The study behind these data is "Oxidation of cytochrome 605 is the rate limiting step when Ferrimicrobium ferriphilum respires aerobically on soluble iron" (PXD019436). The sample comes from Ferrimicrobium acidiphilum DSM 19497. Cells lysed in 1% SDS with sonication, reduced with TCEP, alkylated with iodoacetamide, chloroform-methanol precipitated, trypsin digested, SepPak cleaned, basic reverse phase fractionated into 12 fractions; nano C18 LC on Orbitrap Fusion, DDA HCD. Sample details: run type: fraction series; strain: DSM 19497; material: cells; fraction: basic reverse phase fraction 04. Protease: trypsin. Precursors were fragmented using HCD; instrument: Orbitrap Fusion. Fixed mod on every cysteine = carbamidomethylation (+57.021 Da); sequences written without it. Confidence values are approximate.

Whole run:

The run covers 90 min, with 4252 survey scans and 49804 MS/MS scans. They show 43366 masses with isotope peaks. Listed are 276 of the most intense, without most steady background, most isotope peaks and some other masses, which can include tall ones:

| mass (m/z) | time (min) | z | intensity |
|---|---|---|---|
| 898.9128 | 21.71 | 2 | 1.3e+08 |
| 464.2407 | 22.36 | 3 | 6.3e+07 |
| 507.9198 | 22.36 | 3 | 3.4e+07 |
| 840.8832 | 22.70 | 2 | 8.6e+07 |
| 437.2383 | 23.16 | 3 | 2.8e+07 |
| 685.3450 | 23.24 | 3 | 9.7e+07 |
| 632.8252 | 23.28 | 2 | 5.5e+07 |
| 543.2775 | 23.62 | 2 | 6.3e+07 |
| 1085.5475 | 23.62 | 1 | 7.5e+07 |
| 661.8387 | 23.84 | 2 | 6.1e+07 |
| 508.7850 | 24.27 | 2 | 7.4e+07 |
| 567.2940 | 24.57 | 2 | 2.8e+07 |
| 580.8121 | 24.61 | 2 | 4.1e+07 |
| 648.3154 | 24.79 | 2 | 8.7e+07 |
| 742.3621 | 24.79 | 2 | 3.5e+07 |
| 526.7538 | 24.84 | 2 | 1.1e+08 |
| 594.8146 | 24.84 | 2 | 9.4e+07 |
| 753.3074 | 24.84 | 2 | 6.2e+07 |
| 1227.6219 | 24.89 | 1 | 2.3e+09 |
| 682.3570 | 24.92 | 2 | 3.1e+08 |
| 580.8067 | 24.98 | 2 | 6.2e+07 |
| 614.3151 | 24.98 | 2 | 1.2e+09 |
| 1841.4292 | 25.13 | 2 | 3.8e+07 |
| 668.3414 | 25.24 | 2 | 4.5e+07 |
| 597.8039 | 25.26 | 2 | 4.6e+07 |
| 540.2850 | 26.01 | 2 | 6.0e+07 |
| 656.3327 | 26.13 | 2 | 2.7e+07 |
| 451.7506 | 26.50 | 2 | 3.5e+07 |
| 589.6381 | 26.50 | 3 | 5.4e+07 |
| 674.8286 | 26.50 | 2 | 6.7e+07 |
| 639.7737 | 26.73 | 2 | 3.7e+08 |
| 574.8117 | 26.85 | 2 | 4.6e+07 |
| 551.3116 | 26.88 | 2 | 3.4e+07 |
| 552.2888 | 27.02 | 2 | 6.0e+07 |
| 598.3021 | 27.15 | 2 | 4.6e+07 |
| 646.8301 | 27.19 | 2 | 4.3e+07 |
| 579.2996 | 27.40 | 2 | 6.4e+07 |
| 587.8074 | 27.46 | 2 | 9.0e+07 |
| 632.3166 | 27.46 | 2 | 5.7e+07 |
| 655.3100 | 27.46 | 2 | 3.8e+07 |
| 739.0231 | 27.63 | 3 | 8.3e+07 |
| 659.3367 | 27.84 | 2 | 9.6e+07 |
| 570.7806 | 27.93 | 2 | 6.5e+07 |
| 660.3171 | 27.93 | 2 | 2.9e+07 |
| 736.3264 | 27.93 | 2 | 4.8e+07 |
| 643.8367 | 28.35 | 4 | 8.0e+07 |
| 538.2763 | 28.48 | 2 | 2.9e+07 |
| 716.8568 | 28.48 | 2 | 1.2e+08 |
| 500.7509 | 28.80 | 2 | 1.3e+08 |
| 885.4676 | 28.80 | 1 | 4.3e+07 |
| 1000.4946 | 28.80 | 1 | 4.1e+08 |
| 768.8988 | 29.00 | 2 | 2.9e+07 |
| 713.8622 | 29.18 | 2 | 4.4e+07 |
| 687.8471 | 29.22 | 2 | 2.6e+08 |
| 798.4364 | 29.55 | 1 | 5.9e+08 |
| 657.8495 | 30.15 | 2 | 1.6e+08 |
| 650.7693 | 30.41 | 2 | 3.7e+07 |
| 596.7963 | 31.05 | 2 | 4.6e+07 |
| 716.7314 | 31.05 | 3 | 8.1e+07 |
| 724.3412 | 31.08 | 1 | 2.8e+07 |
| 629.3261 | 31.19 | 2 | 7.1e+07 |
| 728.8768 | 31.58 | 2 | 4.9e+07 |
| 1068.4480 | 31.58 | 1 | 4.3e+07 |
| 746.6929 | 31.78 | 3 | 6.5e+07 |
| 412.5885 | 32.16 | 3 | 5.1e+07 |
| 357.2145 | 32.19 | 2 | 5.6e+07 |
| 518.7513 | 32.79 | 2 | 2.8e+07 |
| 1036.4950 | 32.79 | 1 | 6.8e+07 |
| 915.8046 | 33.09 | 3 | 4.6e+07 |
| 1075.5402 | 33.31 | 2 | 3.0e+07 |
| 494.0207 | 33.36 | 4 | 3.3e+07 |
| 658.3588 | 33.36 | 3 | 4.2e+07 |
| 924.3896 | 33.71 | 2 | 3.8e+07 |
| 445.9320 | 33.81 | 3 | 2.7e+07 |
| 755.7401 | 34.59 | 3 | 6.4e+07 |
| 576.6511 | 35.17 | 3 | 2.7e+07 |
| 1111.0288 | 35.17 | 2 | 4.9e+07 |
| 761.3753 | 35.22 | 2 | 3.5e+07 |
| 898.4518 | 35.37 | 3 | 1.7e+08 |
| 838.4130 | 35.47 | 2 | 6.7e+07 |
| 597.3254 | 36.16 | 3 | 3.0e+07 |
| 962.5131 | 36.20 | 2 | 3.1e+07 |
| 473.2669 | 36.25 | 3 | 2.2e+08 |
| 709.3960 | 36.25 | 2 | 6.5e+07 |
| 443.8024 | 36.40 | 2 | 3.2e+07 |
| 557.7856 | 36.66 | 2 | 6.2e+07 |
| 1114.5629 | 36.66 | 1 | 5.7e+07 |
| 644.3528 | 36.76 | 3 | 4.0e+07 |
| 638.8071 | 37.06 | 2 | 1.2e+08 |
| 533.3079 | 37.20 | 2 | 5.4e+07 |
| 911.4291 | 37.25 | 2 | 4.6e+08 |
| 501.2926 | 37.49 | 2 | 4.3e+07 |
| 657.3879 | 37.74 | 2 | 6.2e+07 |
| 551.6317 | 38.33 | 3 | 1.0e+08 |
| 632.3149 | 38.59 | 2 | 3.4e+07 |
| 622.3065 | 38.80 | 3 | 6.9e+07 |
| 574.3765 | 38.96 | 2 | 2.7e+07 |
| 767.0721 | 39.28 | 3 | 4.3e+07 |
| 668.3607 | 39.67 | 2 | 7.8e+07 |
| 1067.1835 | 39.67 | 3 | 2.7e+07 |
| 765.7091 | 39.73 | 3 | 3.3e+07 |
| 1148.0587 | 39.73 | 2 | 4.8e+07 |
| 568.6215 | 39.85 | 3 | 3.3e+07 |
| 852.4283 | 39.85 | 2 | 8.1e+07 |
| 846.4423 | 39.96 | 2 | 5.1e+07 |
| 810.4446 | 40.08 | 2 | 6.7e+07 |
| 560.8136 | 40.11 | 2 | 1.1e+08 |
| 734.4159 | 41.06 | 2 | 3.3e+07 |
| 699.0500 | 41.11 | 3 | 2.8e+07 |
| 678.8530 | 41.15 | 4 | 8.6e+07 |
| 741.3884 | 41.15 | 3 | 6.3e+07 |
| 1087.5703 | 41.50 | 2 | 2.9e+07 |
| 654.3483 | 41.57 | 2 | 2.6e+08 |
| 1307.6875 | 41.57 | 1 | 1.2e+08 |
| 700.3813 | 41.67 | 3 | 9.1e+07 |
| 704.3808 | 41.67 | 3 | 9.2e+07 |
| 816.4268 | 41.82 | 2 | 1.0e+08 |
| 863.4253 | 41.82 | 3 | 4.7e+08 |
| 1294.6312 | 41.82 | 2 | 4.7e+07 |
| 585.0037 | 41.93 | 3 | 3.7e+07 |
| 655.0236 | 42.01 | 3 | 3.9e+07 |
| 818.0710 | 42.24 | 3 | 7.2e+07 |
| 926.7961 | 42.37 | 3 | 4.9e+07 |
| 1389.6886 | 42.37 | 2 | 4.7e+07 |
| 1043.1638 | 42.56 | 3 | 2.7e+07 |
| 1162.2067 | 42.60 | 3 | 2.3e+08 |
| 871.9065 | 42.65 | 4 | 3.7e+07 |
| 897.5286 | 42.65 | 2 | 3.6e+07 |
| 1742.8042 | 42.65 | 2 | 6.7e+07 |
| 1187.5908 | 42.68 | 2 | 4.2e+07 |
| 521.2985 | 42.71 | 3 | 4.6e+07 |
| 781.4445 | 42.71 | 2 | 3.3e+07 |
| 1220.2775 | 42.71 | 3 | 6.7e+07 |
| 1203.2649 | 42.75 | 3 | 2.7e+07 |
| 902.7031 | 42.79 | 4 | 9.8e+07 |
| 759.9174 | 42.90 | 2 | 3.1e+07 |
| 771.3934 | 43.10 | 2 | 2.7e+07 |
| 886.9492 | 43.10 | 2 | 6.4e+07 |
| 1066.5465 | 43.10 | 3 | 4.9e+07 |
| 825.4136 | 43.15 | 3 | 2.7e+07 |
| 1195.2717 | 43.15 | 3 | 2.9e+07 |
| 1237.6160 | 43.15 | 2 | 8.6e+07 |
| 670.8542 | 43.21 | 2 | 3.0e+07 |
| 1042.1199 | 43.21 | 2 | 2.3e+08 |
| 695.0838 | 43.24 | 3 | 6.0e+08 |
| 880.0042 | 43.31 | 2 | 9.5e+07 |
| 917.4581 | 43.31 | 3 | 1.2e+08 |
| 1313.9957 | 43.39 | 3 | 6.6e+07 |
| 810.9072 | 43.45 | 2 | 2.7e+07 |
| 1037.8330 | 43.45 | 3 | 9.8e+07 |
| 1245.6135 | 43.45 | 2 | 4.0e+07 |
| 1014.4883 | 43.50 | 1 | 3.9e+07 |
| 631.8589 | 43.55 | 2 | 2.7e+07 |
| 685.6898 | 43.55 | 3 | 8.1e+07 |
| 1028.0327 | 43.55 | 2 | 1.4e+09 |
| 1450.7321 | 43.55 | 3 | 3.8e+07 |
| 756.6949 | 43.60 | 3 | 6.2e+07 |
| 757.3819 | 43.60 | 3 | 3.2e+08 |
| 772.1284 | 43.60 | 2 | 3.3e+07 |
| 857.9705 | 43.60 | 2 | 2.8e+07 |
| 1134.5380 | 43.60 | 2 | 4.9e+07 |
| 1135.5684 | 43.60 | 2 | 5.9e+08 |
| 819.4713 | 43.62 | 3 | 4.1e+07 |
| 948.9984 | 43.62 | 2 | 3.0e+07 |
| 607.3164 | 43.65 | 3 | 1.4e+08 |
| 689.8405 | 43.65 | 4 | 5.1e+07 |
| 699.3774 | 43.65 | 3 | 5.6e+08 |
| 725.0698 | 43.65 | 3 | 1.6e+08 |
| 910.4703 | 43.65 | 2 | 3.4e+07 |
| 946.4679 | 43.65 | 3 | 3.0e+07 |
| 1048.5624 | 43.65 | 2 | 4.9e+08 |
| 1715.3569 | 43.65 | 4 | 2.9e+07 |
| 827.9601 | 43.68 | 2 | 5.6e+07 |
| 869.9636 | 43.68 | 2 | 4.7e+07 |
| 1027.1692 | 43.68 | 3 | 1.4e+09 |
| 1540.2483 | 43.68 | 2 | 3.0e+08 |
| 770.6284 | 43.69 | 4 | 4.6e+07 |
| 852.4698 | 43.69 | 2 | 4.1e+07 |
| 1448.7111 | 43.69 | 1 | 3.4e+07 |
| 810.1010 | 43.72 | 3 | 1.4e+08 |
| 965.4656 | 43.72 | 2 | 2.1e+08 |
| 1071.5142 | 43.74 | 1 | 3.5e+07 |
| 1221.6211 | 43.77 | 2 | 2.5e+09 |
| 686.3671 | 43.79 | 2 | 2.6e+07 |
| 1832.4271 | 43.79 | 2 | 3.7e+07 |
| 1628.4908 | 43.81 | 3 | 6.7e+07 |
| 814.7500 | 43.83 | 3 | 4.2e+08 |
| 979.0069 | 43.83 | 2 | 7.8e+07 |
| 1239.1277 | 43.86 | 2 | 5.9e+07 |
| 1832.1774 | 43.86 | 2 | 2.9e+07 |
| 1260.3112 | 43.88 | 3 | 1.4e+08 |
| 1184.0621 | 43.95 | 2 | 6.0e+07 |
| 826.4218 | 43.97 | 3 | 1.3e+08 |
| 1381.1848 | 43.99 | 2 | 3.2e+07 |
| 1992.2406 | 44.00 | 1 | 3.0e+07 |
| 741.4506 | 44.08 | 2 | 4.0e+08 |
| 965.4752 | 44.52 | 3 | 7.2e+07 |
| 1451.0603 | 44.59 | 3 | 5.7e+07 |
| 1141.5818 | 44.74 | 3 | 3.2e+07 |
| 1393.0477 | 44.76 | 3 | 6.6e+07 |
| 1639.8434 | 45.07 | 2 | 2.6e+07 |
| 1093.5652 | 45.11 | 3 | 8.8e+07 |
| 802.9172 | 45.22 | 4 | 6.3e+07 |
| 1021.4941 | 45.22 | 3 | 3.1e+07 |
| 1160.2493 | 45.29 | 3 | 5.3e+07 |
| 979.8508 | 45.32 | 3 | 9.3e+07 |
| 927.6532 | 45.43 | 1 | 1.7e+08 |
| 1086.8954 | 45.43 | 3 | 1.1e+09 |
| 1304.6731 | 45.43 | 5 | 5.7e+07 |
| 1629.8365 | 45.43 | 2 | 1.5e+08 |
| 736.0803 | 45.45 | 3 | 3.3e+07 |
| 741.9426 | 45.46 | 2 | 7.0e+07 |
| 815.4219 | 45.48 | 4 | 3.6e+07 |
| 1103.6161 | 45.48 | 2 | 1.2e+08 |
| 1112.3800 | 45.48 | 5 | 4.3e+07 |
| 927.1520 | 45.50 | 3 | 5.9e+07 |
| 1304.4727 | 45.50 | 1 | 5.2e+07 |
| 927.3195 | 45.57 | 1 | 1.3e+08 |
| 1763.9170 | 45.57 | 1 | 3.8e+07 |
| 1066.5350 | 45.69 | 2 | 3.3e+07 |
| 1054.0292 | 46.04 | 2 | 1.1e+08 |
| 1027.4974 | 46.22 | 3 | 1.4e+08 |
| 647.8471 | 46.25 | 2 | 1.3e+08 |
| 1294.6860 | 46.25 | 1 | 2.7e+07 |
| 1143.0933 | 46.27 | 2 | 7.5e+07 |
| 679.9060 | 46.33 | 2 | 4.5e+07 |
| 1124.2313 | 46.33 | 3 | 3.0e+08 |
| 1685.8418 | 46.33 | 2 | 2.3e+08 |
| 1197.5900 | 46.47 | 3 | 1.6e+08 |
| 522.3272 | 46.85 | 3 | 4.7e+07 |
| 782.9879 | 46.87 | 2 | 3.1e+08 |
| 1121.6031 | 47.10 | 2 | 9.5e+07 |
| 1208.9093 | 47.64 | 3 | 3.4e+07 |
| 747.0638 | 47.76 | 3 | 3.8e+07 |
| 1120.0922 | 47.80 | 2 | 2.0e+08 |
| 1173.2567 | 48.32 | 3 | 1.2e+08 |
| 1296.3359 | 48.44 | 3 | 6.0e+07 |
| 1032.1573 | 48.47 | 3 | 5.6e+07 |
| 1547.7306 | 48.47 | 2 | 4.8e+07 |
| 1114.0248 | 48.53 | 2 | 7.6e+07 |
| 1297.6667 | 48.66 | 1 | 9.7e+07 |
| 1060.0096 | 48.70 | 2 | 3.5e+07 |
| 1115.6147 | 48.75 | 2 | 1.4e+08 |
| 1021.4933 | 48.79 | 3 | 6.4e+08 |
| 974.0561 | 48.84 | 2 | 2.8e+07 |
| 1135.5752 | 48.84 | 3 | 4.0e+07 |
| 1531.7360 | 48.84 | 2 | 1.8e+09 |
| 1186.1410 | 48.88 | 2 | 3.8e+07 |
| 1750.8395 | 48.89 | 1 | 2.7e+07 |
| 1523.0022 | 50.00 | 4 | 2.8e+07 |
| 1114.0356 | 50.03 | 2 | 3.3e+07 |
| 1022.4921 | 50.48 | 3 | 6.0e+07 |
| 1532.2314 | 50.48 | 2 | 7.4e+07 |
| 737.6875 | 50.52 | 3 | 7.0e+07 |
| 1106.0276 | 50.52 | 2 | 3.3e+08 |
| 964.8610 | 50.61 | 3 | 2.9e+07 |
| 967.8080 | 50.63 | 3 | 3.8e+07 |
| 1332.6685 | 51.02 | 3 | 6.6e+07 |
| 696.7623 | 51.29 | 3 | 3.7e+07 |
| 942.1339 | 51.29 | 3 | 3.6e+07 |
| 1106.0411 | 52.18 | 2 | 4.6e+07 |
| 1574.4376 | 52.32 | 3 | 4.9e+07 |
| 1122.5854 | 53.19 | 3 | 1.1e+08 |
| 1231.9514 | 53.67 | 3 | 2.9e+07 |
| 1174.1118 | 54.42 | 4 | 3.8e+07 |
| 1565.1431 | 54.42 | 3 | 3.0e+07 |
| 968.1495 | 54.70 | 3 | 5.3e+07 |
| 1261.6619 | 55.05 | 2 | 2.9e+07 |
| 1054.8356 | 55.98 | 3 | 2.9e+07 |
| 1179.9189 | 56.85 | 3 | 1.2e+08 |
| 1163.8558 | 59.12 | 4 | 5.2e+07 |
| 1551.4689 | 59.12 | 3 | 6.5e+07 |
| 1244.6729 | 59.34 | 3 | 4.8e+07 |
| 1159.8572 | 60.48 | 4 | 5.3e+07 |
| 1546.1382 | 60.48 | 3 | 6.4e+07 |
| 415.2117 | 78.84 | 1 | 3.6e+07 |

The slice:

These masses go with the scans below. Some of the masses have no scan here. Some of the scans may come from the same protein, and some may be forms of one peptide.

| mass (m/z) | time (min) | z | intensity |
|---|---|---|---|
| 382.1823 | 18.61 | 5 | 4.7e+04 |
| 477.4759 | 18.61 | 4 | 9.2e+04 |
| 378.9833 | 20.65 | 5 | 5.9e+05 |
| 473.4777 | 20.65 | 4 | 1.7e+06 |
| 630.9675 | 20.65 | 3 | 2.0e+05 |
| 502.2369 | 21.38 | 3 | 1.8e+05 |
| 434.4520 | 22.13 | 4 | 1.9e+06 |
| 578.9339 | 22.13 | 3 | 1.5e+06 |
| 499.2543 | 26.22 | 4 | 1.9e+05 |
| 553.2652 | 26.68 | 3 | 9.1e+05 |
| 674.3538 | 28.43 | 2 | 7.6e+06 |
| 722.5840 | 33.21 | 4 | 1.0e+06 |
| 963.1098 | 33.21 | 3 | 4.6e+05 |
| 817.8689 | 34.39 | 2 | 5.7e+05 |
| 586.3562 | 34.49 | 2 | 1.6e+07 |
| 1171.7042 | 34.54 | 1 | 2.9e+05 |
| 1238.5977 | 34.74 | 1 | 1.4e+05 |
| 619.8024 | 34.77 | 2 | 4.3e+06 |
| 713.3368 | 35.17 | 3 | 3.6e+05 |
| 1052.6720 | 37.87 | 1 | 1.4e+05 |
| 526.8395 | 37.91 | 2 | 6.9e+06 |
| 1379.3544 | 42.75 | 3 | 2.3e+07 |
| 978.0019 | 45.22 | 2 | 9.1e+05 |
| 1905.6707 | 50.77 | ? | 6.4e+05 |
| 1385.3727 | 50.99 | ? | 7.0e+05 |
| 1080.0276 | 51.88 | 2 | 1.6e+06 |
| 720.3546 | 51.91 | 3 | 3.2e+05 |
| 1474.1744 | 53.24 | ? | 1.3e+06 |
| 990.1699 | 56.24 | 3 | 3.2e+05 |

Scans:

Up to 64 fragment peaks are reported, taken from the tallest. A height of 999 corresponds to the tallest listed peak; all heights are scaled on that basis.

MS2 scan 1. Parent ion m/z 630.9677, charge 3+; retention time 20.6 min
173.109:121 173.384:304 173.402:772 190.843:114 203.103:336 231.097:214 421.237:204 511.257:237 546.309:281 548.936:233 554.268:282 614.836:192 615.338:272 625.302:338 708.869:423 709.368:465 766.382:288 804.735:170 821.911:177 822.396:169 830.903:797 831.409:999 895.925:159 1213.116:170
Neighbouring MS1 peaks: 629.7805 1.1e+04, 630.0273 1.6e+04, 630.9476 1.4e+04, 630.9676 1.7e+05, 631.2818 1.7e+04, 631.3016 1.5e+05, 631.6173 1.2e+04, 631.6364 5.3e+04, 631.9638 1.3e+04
Assignments: y15(2+) iso1 831.41; y15(2+) 830.90; y13(2+) iso1 709.37; y13(2+) 708.87; a2 203.10; y14(2+) 766.38; y15(3+) 554.27; y10(2+) 546.31; y11(2+) iso1 615.34; y14(3+) 511.26; b2 231.10; y8(2+) 421.24; y11(2+) 614.84; y15-NH3(2+) 822.40
Best candidate: TEEDGMHHLGGAVPERR
Match confidence: 0.90
Not ruled out: none
From: Esterase EstB (estB, A0A0D8FW47)

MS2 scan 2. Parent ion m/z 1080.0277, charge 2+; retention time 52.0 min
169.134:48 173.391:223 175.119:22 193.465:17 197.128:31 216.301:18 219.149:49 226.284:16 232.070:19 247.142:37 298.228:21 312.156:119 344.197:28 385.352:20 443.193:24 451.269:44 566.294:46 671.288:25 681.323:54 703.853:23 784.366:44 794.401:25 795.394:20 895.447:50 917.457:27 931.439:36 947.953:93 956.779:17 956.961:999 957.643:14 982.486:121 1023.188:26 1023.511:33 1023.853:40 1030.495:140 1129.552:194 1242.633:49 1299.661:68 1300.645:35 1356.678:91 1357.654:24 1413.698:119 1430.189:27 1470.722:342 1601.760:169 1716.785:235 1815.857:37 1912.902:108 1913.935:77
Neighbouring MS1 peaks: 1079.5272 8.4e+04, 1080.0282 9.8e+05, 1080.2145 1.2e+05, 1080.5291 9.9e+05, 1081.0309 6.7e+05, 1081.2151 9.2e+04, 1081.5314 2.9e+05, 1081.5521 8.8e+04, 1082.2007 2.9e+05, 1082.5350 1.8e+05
Assignments: y18(2+) 956.96; y14 1470.72; y16 1716.79; y9 1129.55; y15 1601.76; b11 1030.50; y8 982.49; int(PVD) 312.16; y13 1413.70; y18 1912.90; y18-H2O(2+) 947.95; y12 1356.68; y11 1299.66; y5 681.32; y7 895.45; a2 219.15; y10 1242.63; int(PV-CO) 169.13; y4 566.29; y3 451.27; y17 1815.86; b2 247.14; int(PV) 197.13; b3 344.20; y6 794.40; int(PVDM) 443.19; y1 175.12
Best candidate: VFPVDMGGGGLFSTLDDYLR
Match confidence: 0.99
Not ruled out: none
From: Esterase EstB (estB, A0A0D8FW47)

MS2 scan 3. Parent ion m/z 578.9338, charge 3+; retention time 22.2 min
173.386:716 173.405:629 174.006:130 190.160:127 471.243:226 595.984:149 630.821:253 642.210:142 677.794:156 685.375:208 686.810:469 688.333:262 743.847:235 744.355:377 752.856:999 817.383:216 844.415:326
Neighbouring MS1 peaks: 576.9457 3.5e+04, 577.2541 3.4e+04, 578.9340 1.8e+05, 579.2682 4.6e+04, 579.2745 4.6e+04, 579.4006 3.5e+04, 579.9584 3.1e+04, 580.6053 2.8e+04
Against scan 1, the neutral mass is about 156.10 Da lighter. Shifted by that mass, divided by the ion's charge: that scan's y13(2+) to 630.82 (y12(2+) here), y14(2+) to 688.33 (y13(2+) here), y15(2+) to 752.86 (y14(2+) here).
Assignments: y14(2+) 752.86; y14-NH3(2+) 744.36; y13(2+) 688.33; y12(2+) 630.82; y14-H2O(2+) 743.85; y15(2+) 817.38; y7 685.38
Best candidate: TEEDGMHHLGGAVPER
Match confidence: 0.90
Not ruled out: none
From: Esterase EstB (estB, A0A0D8FW47)

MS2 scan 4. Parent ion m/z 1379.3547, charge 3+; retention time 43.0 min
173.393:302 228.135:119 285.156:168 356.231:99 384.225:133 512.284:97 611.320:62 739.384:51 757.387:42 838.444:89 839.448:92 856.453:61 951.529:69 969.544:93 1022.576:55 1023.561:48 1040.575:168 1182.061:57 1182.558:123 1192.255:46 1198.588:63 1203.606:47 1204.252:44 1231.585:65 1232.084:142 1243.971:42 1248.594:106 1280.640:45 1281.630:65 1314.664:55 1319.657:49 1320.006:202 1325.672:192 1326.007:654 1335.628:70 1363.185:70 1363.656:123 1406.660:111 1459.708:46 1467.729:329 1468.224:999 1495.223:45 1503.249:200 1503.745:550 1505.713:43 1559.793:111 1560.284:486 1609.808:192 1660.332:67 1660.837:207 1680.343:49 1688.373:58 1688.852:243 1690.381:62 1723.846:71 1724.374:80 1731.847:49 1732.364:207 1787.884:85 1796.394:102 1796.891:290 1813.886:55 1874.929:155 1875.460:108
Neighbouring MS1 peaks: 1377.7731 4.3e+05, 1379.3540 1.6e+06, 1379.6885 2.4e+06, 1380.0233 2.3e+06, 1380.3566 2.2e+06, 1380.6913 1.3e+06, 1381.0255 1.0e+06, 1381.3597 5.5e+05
Assignments: -
Best candidate: no confident match

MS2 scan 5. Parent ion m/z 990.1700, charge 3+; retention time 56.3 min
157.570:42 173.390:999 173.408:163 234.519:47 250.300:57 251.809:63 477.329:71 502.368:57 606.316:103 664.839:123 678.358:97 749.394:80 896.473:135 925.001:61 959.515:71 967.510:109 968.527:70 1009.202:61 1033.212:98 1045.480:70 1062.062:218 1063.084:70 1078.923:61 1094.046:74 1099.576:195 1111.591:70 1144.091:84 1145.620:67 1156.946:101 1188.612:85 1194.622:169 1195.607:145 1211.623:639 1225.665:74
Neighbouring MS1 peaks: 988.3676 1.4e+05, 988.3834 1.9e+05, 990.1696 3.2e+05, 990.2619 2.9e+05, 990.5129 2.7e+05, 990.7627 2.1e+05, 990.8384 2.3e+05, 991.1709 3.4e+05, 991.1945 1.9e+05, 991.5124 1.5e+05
Assignments: y11 1211.62; y8 896.47; y9 967.51; y11(2+) 606.32; y6 678.36; y7 749.39; b10 1045.48
Best candidate: DVGDIDTSIELLGASSALPFAFAPTGFTR
Match confidence: 0.60
Not ruled out: none
From: (S)-mandelate dehydrogenase (mdlB2, A0A0D8FUE4), if the peptide is right

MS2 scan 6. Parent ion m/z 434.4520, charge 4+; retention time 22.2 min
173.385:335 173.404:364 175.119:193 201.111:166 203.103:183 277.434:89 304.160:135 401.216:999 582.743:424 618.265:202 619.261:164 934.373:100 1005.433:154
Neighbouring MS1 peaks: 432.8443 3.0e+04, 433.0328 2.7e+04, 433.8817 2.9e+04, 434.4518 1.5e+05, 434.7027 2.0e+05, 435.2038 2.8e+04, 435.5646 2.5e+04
Assignments: y3 401.22; b11(2+) 582.74; b12(2+) 618.27; y1 175.12; a2 203.10; y3(2+) 201.11; y2 304.16
Best candidate: TEEDGMHHLGGAVPER
Match confidence: 0.90
Not ruled out: none
From: Esterase EstB (estB, A0A0D8FW47)

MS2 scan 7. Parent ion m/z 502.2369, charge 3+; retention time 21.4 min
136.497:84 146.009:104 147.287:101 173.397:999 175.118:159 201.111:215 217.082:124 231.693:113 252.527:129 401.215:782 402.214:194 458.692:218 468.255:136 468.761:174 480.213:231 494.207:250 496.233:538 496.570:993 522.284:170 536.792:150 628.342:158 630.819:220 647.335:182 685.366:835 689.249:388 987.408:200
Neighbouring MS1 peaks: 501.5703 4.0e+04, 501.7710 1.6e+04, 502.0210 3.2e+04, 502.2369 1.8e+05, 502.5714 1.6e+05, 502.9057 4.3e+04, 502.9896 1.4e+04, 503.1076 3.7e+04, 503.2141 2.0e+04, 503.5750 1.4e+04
Relative to scan 6, the neutral mass is about 230.09 Da lighter. Shared peaks include that scan's y1, y3 and y3(2+).
Assignments: prec-NH3(3+) 496.57; y7 685.37; y3 401.22; prec-H2O(3+) 496.23; b6-H2O 689.25; b10-H2O(2+) 494.21; y12(2+) 630.82; b9-H2O(2+) 458.69; y3(2+) 201.11; b10-H2O 987.41; y1 175.12; y6 628.34; y10(2+) 536.79; y9(2+) 468.26; a2 217.08
Best candidate: EDGMHHLGGAVPER
Match confidence: 0.99
Not ruled out: none
From: Esterase EstB (estB, A0A0D8FW47)

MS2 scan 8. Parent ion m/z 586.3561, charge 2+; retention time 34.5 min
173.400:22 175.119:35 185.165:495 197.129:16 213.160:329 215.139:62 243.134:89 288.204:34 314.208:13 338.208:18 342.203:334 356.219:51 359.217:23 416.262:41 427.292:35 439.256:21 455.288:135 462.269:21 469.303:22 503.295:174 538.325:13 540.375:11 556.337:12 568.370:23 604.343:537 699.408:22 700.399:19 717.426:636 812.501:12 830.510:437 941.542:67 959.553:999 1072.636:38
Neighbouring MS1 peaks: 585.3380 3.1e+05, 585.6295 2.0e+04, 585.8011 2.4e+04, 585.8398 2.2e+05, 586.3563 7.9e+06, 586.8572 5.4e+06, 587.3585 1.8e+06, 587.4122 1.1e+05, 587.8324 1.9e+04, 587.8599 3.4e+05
Assignments: y8 959.55; y6 717.43; y5 604.34; a2 185.17; y7 830.51; b3 342.20; b2 213.16; y4 503.30; b4 455.29; int(IE) 243.13; y8-H2O 941.54; int(LT) 215.14; int(IEI) 356.22; y3 416.26; y9 1072.64; a4 427.29; y1 175.12; y2 288.20; b5 568.37; y6(2+) 359.22; int(IEIL) 469.30; y6-NH3 700.40; int(IEI-H2O) 338.21; int(LT-H2O) 197.13; a3 314.21; y7-H2O 812.50; a5 540.38
Best candidate: VIEILTSQIR
Match confidence: 0.99
Not ruled out: none
From: (S)-mandelate dehydrogenase (mdlB2, A0A0D8FUE4)

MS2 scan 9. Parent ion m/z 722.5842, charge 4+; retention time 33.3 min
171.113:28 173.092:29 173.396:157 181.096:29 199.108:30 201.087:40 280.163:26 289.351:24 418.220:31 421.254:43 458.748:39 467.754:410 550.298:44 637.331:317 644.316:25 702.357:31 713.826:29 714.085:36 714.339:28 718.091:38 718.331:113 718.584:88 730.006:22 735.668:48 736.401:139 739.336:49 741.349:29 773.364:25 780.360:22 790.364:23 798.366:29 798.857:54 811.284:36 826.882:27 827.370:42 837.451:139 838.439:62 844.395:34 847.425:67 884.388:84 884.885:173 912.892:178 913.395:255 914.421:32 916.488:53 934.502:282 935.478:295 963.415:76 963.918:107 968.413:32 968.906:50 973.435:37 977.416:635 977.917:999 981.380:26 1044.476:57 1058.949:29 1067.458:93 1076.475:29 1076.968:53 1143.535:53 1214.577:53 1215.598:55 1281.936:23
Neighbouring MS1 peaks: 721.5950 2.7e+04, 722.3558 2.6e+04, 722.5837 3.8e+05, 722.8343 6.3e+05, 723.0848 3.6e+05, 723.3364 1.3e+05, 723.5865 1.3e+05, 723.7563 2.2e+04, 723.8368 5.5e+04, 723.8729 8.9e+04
Assignments: b18(2+) iso1 977.92; b18(2+) 977.42; y8(2+) 467.75; y5 637.33; y8 934.50; b17(2+) iso1 913.40; b17(2+) 912.89; b16(2+) iso1 884.89; y7 837.45; y6 736.40; prec-NH3(4+) 718.33; b20-H2O(2+) 1067.46; prec-NH3(4+) iso1 718.58; b16(2+) 884.39; b9 1044.48; b10 1143.54; b11 1214.58; b20(2+) iso1 1076.97; y8-H2O 916.49; b18-NH3(2+) 968.91; y4 550.30; y3 421.25; b7-NH3 827.37; int(EA) 201.09; y8-H2O(2+) 458.75; prec-H2O(4+) 718.09; b8 973.44; b7 844.40; b18-H2O(2+) 968.41; b3 418.22; int(PT) 199.11; int(PT-H2O) 181.10; int(EA-CO) 173.09; b14(2+) 798.37; b20(2+) 1076.48; int(AV) 171.11; b15(2+) 826.88; b6 773.36; b5 644.32
Best candidate: RFNPEEAEAVAHEDGDGEPTVSEVFR
Match confidence: 0.99
Not ruled out: none
From: Protein GrpE (grpE, A0A0D8FVC0)

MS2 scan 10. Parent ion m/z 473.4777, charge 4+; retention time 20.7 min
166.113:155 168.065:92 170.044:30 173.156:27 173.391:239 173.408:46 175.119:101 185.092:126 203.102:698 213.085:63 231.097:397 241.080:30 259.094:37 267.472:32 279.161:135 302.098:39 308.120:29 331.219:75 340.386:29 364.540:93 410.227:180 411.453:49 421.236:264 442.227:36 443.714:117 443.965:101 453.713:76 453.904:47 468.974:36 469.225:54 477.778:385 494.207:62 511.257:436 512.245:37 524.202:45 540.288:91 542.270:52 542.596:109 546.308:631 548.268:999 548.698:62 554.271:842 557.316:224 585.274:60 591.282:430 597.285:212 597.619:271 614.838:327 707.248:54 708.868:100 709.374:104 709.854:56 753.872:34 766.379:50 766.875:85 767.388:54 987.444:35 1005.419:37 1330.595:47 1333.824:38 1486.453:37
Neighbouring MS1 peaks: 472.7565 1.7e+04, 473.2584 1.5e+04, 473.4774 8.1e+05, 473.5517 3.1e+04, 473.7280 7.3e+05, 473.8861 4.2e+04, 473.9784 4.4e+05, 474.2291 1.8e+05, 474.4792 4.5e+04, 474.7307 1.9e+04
Same neutral mass as scan 1, in a different charge state and at about the same time. The peaks in common include scan 1's b2, y8(2+), y10(2+), y11(2+), y13(2+), y14(2+), y14(3+) and y15(3+).
Assignments: y15(3+) 554.27; a2 203.10; y10(2+) 546.31; y14(3+) 511.26; b2 231.10; y9(2+) 477.78; y11(2+) 614.84; y16(3+) iso1 597.62; y8(2+) 421.24; y4 557.32; y16(3+) 597.29; y11(3+) 410.23; y2(2+) 166.11; y4(2+) 279.16; y13(2+) iso1 709.37; y1 175.12; y13(2+) 708.87; y10(3+) 364.54; y4-NH3 540.29; y14(2+) iso1 766.88; y2 331.22; b2-H2O 213.09; prec-NH3(4+) 469.23; y14(2+) 766.38; y12(3+) 453.90; int(EDG) 302.10; int(EE) 259.09; prec-H2O(4+) 468.97; int(EE-H2O) 241.08
Best candidate: TEEDGMHHLGGAVPERR
Match confidence: 0.99
Not ruled out: none
From: Esterase EstB (estB, A0A0D8FW47)

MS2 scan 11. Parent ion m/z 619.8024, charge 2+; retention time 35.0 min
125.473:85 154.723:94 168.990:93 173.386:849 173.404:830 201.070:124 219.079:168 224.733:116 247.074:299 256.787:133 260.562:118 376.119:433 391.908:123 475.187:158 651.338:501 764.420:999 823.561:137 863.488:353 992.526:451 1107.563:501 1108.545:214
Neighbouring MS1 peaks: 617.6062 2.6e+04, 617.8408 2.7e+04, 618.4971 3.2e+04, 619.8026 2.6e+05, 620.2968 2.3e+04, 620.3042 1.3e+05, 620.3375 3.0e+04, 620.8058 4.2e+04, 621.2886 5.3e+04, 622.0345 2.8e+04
Assignments: y6 764.42; y5 651.34; y9 1107.56; y8 992.53; b3 376.12; y7 863.49; b2 247.07; a2 219.08; b4 475.19
Best candidate: MDEVIFEEVK
Match confidence: 0.99
Not ruled out: none
From: Transcription termination factor Rho (rho, A0A0D8FWA6)

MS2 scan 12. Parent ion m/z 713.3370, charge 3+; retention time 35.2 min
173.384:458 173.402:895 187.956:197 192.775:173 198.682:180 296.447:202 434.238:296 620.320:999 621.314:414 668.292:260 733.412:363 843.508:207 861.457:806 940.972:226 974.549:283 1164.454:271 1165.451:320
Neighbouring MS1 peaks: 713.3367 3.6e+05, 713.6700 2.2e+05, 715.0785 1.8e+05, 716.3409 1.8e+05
Assignments: y5 620.32; y8 861.46; y6 733.41; b9 iso1 1165.45; y4 434.24; y9 974.55; b9 1164.45
Best candidate: EEQYYHDAQLGALWTASR
Match confidence: 0.90
Not ruled out: none
From: Cytochrome aa3 subunit 3 (FEAC_24980, A0A0D8FRA8)

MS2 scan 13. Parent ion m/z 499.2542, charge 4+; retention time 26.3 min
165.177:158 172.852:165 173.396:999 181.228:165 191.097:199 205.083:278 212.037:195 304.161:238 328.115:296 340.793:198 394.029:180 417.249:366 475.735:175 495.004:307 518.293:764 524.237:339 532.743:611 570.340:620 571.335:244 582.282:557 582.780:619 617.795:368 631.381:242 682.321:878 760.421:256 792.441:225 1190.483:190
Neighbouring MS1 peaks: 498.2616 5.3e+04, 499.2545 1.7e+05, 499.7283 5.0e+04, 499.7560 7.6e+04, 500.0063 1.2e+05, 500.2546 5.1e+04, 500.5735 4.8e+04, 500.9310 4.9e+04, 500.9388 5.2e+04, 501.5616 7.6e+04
Assignments: b12(2+) 682.32; y4 518.29; b10(2+) iso1 582.78; b9(2+) 532.74; b10(2+) 582.28; b11(2+) 617.80; y3 417.25; b9-NH3(2+) 524.24; prec-NH3(4+) 495.00; y6 760.42; y5 631.38; y2 304.16
Best candidate: DRPAEEHTQVAELTIER
Match confidence: 0.90
Not ruled out: none
From: Transcription termination factor Rho (rho, A0A0D8FWA6)

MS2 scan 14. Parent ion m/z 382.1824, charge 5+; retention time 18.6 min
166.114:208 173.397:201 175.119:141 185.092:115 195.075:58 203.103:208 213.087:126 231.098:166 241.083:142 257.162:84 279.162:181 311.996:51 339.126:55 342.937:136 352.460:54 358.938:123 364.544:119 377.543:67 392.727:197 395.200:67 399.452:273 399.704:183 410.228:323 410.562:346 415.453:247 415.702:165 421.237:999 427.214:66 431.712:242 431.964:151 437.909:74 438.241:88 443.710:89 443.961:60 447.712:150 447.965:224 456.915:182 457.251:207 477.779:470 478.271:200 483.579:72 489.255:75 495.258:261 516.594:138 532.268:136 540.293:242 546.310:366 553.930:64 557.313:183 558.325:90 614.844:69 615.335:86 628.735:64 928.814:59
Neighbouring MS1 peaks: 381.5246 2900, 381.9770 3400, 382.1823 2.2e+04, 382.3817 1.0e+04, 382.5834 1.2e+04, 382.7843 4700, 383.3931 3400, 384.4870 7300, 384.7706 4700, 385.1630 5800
Relative to scan 10, this peptide measures about 15.99 Da heavier. The peaks in common include that scan's y4, y4(2+), y8(2+), y9(2+), y10(2+), y10(3+), y11(2+) and y11(3+). Shifted by that mass, divided by the ion's charge: that scan's y14(3+) to 516.59.
Assignments: y8(2+) 421.24; y9(2+) 477.78; y10(2+) 546.31; y11(3+) iso1 410.56; y11(3+) 410.23; y4-NH3 540.29; y2(2+) 166.11; a2 203.10; y7(2+) 392.73; y4 557.31; y4(2+) 279.16; b2 231.10; y1 175.12; y14(3+) 516.59; b2-H2O 213.09; y10(3+) 364.54; y11(2+) 614.84
Best candidate: TEEDGM[Oxidation]HHLGGAVPERR
Match confidence: 0.99
Not ruled out: none
From: Esterase EstB (estB, A0A0D8FW47)

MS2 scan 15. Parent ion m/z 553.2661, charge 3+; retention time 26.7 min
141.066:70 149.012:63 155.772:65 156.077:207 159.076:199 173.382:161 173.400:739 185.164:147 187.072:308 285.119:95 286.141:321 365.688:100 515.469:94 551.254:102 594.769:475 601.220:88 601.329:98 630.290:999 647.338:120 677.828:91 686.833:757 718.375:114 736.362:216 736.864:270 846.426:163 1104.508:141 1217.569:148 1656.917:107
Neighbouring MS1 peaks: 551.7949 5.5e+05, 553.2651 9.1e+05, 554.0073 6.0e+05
Assignments: y11(2+) 630.29; y12(2+) 686.83; y10(2+) 594.77; b3 286.14; b2 187.07; y13(2+) iso1 736.86; y13(2+) 736.36; y1 156.08; a2 159.08; y9(2+) 551.25; y2 285.12; y12-H2O(2+) 677.83
Best candidate: GEVIASTFDRPAEEH
Match confidence: 0.99
Not ruled out: none
From: Transcription termination factor Rho (rho, A0A0D8FWA6)

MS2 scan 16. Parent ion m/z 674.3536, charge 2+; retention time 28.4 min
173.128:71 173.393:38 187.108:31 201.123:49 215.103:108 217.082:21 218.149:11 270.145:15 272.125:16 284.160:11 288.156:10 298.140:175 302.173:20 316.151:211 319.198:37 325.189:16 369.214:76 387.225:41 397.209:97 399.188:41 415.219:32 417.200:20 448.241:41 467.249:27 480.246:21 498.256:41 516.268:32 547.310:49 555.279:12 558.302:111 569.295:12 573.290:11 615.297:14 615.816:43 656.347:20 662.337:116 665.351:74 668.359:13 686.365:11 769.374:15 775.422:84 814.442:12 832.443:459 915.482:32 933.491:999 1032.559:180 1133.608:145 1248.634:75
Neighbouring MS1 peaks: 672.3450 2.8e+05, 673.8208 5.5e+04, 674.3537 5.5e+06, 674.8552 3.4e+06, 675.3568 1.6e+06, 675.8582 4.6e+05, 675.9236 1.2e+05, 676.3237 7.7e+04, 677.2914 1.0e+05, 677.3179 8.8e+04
Assignments: y9 933.49; y8 832.44; b3 316.15; y10 1032.56; b3-H2O 298.14; y11 1133.61; y6 662.34; y11-H2O(2+) 558.30; b2 215.10; b4-H2O 397.21; y7 775.42; y12 1248.63; prec-H2O(2+) 665.35; y2-NH3 201.12; y5 547.31; y12-H2O(2+) 615.82; y4 448.24; a4 387.23; b5-H2O 498.26; y3 319.20; b4 415.22; b5 516.27; y9-H2O 915.48; a2 187.11; y9(2+) 467.25; int(DT) 217.08; int(DTVT) 417.20; y3-NH3 302.17; b7-H2O 668.36; b6-H2O 555.28; b6 573.29; y2 218.15; a3 288.16
Best candidate: VDTVTGLDVETAK
Match confidence: 0.99
Not ruled out: none
From: Transcription termination factor Rho (rho, A0A0D8FWA6)

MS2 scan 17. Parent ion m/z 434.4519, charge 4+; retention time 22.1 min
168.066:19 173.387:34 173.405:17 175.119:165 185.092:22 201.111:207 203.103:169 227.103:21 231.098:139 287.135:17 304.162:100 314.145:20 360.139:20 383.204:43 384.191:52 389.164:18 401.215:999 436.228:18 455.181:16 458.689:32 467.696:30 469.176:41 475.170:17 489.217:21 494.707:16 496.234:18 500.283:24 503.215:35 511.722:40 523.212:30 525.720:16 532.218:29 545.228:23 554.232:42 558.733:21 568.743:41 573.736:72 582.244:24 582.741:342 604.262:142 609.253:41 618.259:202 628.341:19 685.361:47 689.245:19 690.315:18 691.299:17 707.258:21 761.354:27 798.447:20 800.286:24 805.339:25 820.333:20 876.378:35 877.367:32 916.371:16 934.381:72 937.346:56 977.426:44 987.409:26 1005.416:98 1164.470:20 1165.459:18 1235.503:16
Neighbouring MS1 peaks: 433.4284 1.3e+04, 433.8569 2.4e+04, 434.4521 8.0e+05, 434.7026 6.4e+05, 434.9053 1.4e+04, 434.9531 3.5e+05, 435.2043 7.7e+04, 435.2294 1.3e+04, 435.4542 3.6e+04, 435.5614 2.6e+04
Same precursor as scan 6 and at about the same time. Recurring here: that scan's b11(2+), b12(2+), y1, y2, y3 and y3(2+).
Assignments: y3 401.22; b11(2+) 582.74; y3(2+) 201.11; b12(2+) 618.26; a2 203.10; y1 175.12; b2 231.10; y2 304.16; b11-H2O(2+) 573.74; b8 937.35; y3-NH3 384.19; y7 685.36; y3-H2O 383.20; b10(2+) 554.23; b12-H2O(2+) 609.25; b8(2+) 469.18; y4 500.28; b7 800.29; b10-H2O(2+) 545.23; int(PE) 227.10; b11 1164.47; y8 798.45; b3 360.14; y6 628.34; y2-NH3 287.14; b4 475.17; b12 1235.50; b9(2+) 525.72
Best candidate: TEEDGMHHLGGAVPER
Match confidence: 0.99
Not ruled out: none
From: Esterase EstB (estB, A0A0D8FW47)

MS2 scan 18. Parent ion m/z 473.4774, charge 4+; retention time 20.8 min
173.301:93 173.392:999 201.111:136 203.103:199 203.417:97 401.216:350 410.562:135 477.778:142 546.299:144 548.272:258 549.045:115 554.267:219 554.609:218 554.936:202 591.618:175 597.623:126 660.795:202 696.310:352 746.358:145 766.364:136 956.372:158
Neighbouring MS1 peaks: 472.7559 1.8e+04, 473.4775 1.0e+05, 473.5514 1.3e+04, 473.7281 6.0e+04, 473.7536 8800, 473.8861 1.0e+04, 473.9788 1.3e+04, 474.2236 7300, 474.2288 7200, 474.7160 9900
Against scan 6, this peptide measures about 156.10 Da heavier. Recurring here: scan 6's y3 and y3(2+). Shifted by that mass, divided by the ion's charge: scan 6's b11(2+) to 660.80 (b12(2+) here), b12(2+) to 696.31 (b13(2+) here).
Assignments: b13(2+) 696.31; y3 401.22; b12(2+) 660.80; b8 956.37; y3(2+) 201.11
Best candidate: RTEEDGMHHLGGAVPER
Match confidence: 0.55
Not ruled out: none
From: Esterase EstB (estB, A0A0D8FW47), if the peptide is right

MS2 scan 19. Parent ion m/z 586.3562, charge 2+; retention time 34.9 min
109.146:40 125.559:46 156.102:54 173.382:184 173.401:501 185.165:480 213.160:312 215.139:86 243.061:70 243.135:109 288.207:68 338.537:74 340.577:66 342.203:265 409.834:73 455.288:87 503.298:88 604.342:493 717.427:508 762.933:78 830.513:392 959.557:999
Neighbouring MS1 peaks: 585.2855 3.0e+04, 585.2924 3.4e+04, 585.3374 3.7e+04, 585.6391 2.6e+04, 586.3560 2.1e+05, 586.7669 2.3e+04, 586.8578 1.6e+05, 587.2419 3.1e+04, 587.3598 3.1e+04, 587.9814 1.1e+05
Same precursor as scan 8 and at about the same time. Shared peaks include scan 8's b3, b4, y2, y4, y5, y6, y7 and y8.
Assignments: y8 959.56; y6 717.43; y5 604.34; a2 185.17; y7 830.51; b2 213.16; b3 342.20; int(IE) 243.14; y4 503.30; b4 455.29; int(LT) 215.14; y2 288.21
Best candidate: VIEILTSQIR
Match confidence: 0.99
Not ruled out: none
From: (S)-mandelate dehydrogenase (mdlB2, A0A0D8FUE4)

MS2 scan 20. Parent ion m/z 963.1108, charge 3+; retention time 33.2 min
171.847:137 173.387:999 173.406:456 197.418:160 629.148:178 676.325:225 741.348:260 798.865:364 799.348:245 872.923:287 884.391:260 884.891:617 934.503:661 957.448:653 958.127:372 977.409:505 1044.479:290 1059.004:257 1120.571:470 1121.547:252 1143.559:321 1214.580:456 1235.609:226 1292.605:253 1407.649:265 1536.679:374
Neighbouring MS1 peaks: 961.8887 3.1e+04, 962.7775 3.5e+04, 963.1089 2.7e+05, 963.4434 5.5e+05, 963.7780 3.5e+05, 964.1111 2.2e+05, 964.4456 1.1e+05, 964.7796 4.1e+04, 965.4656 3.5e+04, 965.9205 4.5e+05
The same neutral mass as scan 9, in a different charge state and at about the same time. Recurring here: scan 9's b9, b10, b11, b16(2+), b18(2+) and y8.
Assignments: y8 934.50; prec-NH3(3+) 957.45; b18(2+) 977.41; y10 1120.57; b11 1214.58; y14 1536.68; b10 1143.56; b9 1044.48; y13 1407.65; b16(2+) 884.39; y12 1292.61; y11 1235.61; b12(2+) 676.33
Best candidate: RFNPEEAEAVAHEDGDGEPTVSEVFR
Match confidence: 0.90
Not ruled out: none
From: Protein GrpE (grpE, A0A0D8FVC0)

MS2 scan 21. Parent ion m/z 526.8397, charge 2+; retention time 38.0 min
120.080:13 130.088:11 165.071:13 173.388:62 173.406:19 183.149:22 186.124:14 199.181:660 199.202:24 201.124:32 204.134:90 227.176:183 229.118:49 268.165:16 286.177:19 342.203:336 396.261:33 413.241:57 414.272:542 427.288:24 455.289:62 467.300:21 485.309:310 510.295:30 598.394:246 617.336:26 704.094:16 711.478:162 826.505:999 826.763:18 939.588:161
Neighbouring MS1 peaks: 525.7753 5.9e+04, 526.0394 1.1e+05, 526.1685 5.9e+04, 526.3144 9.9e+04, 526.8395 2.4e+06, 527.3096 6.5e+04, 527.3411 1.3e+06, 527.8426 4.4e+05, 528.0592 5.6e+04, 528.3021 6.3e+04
Assignments: y8 826.51; a2 199.18; y4 414.27; b3 342.20; y5 485.31; y6 598.39; b2 227.18; y7 711.48; y9 939.59; y2 204.13; b4 455.29; int(DLIA) 413.24; int(ID) 229.12; y4-H2O 396.26; int(ID-CO) 201.12; int(PIG) 268.17; y2-H2O 186.12; y1-NH3 130.09
Best candidate: IIDLIAPIGK
Match confidence: 0.99
Not ruled out: none
From: Transcription termination factor Rho (rho, A0A0D8FWA6)

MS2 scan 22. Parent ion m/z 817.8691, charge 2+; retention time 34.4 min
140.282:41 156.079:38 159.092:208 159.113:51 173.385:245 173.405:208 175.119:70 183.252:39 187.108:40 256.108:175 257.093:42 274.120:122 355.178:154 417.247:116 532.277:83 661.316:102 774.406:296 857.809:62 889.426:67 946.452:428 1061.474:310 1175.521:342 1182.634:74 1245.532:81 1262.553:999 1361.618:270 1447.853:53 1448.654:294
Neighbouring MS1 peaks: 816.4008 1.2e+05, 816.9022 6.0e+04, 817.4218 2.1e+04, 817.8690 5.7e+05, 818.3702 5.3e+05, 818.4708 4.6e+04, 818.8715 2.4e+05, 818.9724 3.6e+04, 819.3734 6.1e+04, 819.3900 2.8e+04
Assignments: y11 1262.55; y8 946.45; y10 1175.52; y9 1061.47; y6 774.41; y13 1448.65; y12 1361.62; immonium W 159.09; b2-H2O 256.11; b3-H2O 355.18; b2 274.12; y3 417.25; y5 661.32; y4 532.28; y11-NH3 1245.53; y1 175.12; y7 889.43; int(SV-CO) 159.11; int(SV) 187.11
Best candidate: WSVSNDGDLEDLER
Match confidence: 0.99
Not ruled out: none
From: Dephospho-CoA kinase (coaE, A0A0D8FRL1)

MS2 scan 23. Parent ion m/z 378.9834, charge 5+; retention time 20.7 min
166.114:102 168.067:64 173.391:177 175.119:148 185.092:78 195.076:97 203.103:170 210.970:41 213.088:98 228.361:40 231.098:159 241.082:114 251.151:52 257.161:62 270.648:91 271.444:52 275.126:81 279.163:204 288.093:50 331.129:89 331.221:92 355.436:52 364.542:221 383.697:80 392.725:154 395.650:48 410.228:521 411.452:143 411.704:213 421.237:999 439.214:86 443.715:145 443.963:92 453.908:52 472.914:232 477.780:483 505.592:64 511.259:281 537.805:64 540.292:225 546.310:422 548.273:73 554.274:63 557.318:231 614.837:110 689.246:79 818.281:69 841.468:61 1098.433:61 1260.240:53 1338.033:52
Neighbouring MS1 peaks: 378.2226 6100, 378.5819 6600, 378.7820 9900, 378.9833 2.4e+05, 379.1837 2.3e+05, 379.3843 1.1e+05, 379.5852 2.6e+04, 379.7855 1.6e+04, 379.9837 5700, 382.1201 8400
Same neutral mass as scan 1, in a different charge state and at about the same time. The peaks in common include that scan's b2, y8(2+), y10(2+), y11(2+), y14(3+) and y15(3+).
Assignments: y8(2+) 421.24; y11(3+) 410.23; y9(2+) 477.78; y10(2+) 546.31; y14(3+) 511.26; y13(3+) 472.91; y4 557.32; y4-NH3 540.29; y10(3+) 364.54; y4(2+) 279.16; a2 203.10; b2 231.10; y7(2+) 392.73; y1 175.12; y11(2+) 614.84; y2(2+) 166.11; b2-H2O 213.09; y2 331.22; y4-NH3(2+) 270.65; int(HH) 275.13; y15(3+) 554.27; y8 841.47; y12(3+) 453.91; int(HL) 251.15
Best candidate: TEEDGMHHLGGAVPERR
Match confidence: 0.99
Not ruled out: none
From: Esterase EstB (estB, A0A0D8FW47)

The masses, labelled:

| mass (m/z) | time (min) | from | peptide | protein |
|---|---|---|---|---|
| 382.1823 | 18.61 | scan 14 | TEEDGM[Oxidation]HHLGGAVPERR | estB |
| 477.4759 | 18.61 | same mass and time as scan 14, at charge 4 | TEEDGM[Oxidation]HHLGGAVPERR | estB |
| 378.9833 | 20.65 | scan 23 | TEEDGMHHLGGAVPERR | estB |
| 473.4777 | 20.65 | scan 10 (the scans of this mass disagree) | TEEDGMHHLGGAVPERR | estB |
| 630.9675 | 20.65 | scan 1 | TEEDGMHHLGGAVPERR | estB |
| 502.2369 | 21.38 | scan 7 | EDGMHHLGGAVPER | estB |
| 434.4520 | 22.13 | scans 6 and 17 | TEEDGMHHLGGAVPER | estB |
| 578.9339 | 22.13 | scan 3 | TEEDGMHHLGGAVPER | estB |
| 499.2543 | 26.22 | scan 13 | DRPAEEHTQVAELTIER | rho |
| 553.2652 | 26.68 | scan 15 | GEVIASTFDRPAEEH | rho |
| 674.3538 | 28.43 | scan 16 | VDTVTGLDVETAK | rho |
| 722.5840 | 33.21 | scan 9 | RFNPEEAEAVAHEDGDGEPTVSEVFR | grpE |
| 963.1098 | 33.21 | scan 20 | RFNPEEAEAVAHEDGDGEPTVSEVFR | grpE |
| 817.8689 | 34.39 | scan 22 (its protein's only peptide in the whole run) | WSVSNDGDLEDLER | coaE (rests on one peptide) |
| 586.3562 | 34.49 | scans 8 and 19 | VIEILTSQIR | mdlB2 |
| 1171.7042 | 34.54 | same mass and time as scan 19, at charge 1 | VIEILTSQIR | mdlB2 |
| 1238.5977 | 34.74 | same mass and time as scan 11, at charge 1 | MDEVIFEEVK | rho |
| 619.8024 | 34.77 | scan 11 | MDEVIFEEVK | rho |
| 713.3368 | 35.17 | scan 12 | EEQYYHDAQLGALWTASR | Cytochrome aa3 subunit 3 (A0A0D8FRA8) |
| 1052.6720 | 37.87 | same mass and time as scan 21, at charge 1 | IIDLIAPIGK | rho |
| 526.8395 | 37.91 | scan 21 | IIDLIAPIGK | rho |
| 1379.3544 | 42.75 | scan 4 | not assigned | - |
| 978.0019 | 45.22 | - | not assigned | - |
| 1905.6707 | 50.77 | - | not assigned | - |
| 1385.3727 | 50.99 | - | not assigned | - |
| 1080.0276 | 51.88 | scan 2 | VFPVDMGGGGLFSTLDDYLR | estB |
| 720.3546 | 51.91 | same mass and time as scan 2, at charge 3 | VFPVDMGGGGLFSTLDDYLR | estB |
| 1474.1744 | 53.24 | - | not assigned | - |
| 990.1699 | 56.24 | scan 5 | DVGDIDTSIELLGASSALPFAFAPTGFTR (uncertain) | mdlB2, if the peptide is right |

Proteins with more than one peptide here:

- Scans 1, 2, 3, 6, 7, 10, 14, 17 and 23: 4 peptides of Esterase EstB (estB, A0A0D8FW47). These scans cover residues 247-283 of its 407 residues. Scan 18 may belong here too.
- Scans 11, 13, 15, 16 and 21: 5 peptides of Transcription termination factor Rho (rho, A0A0D8FWA6). These scans cover residues 287-299, 331-340, 395-419 and 497-506 of its 596 residues.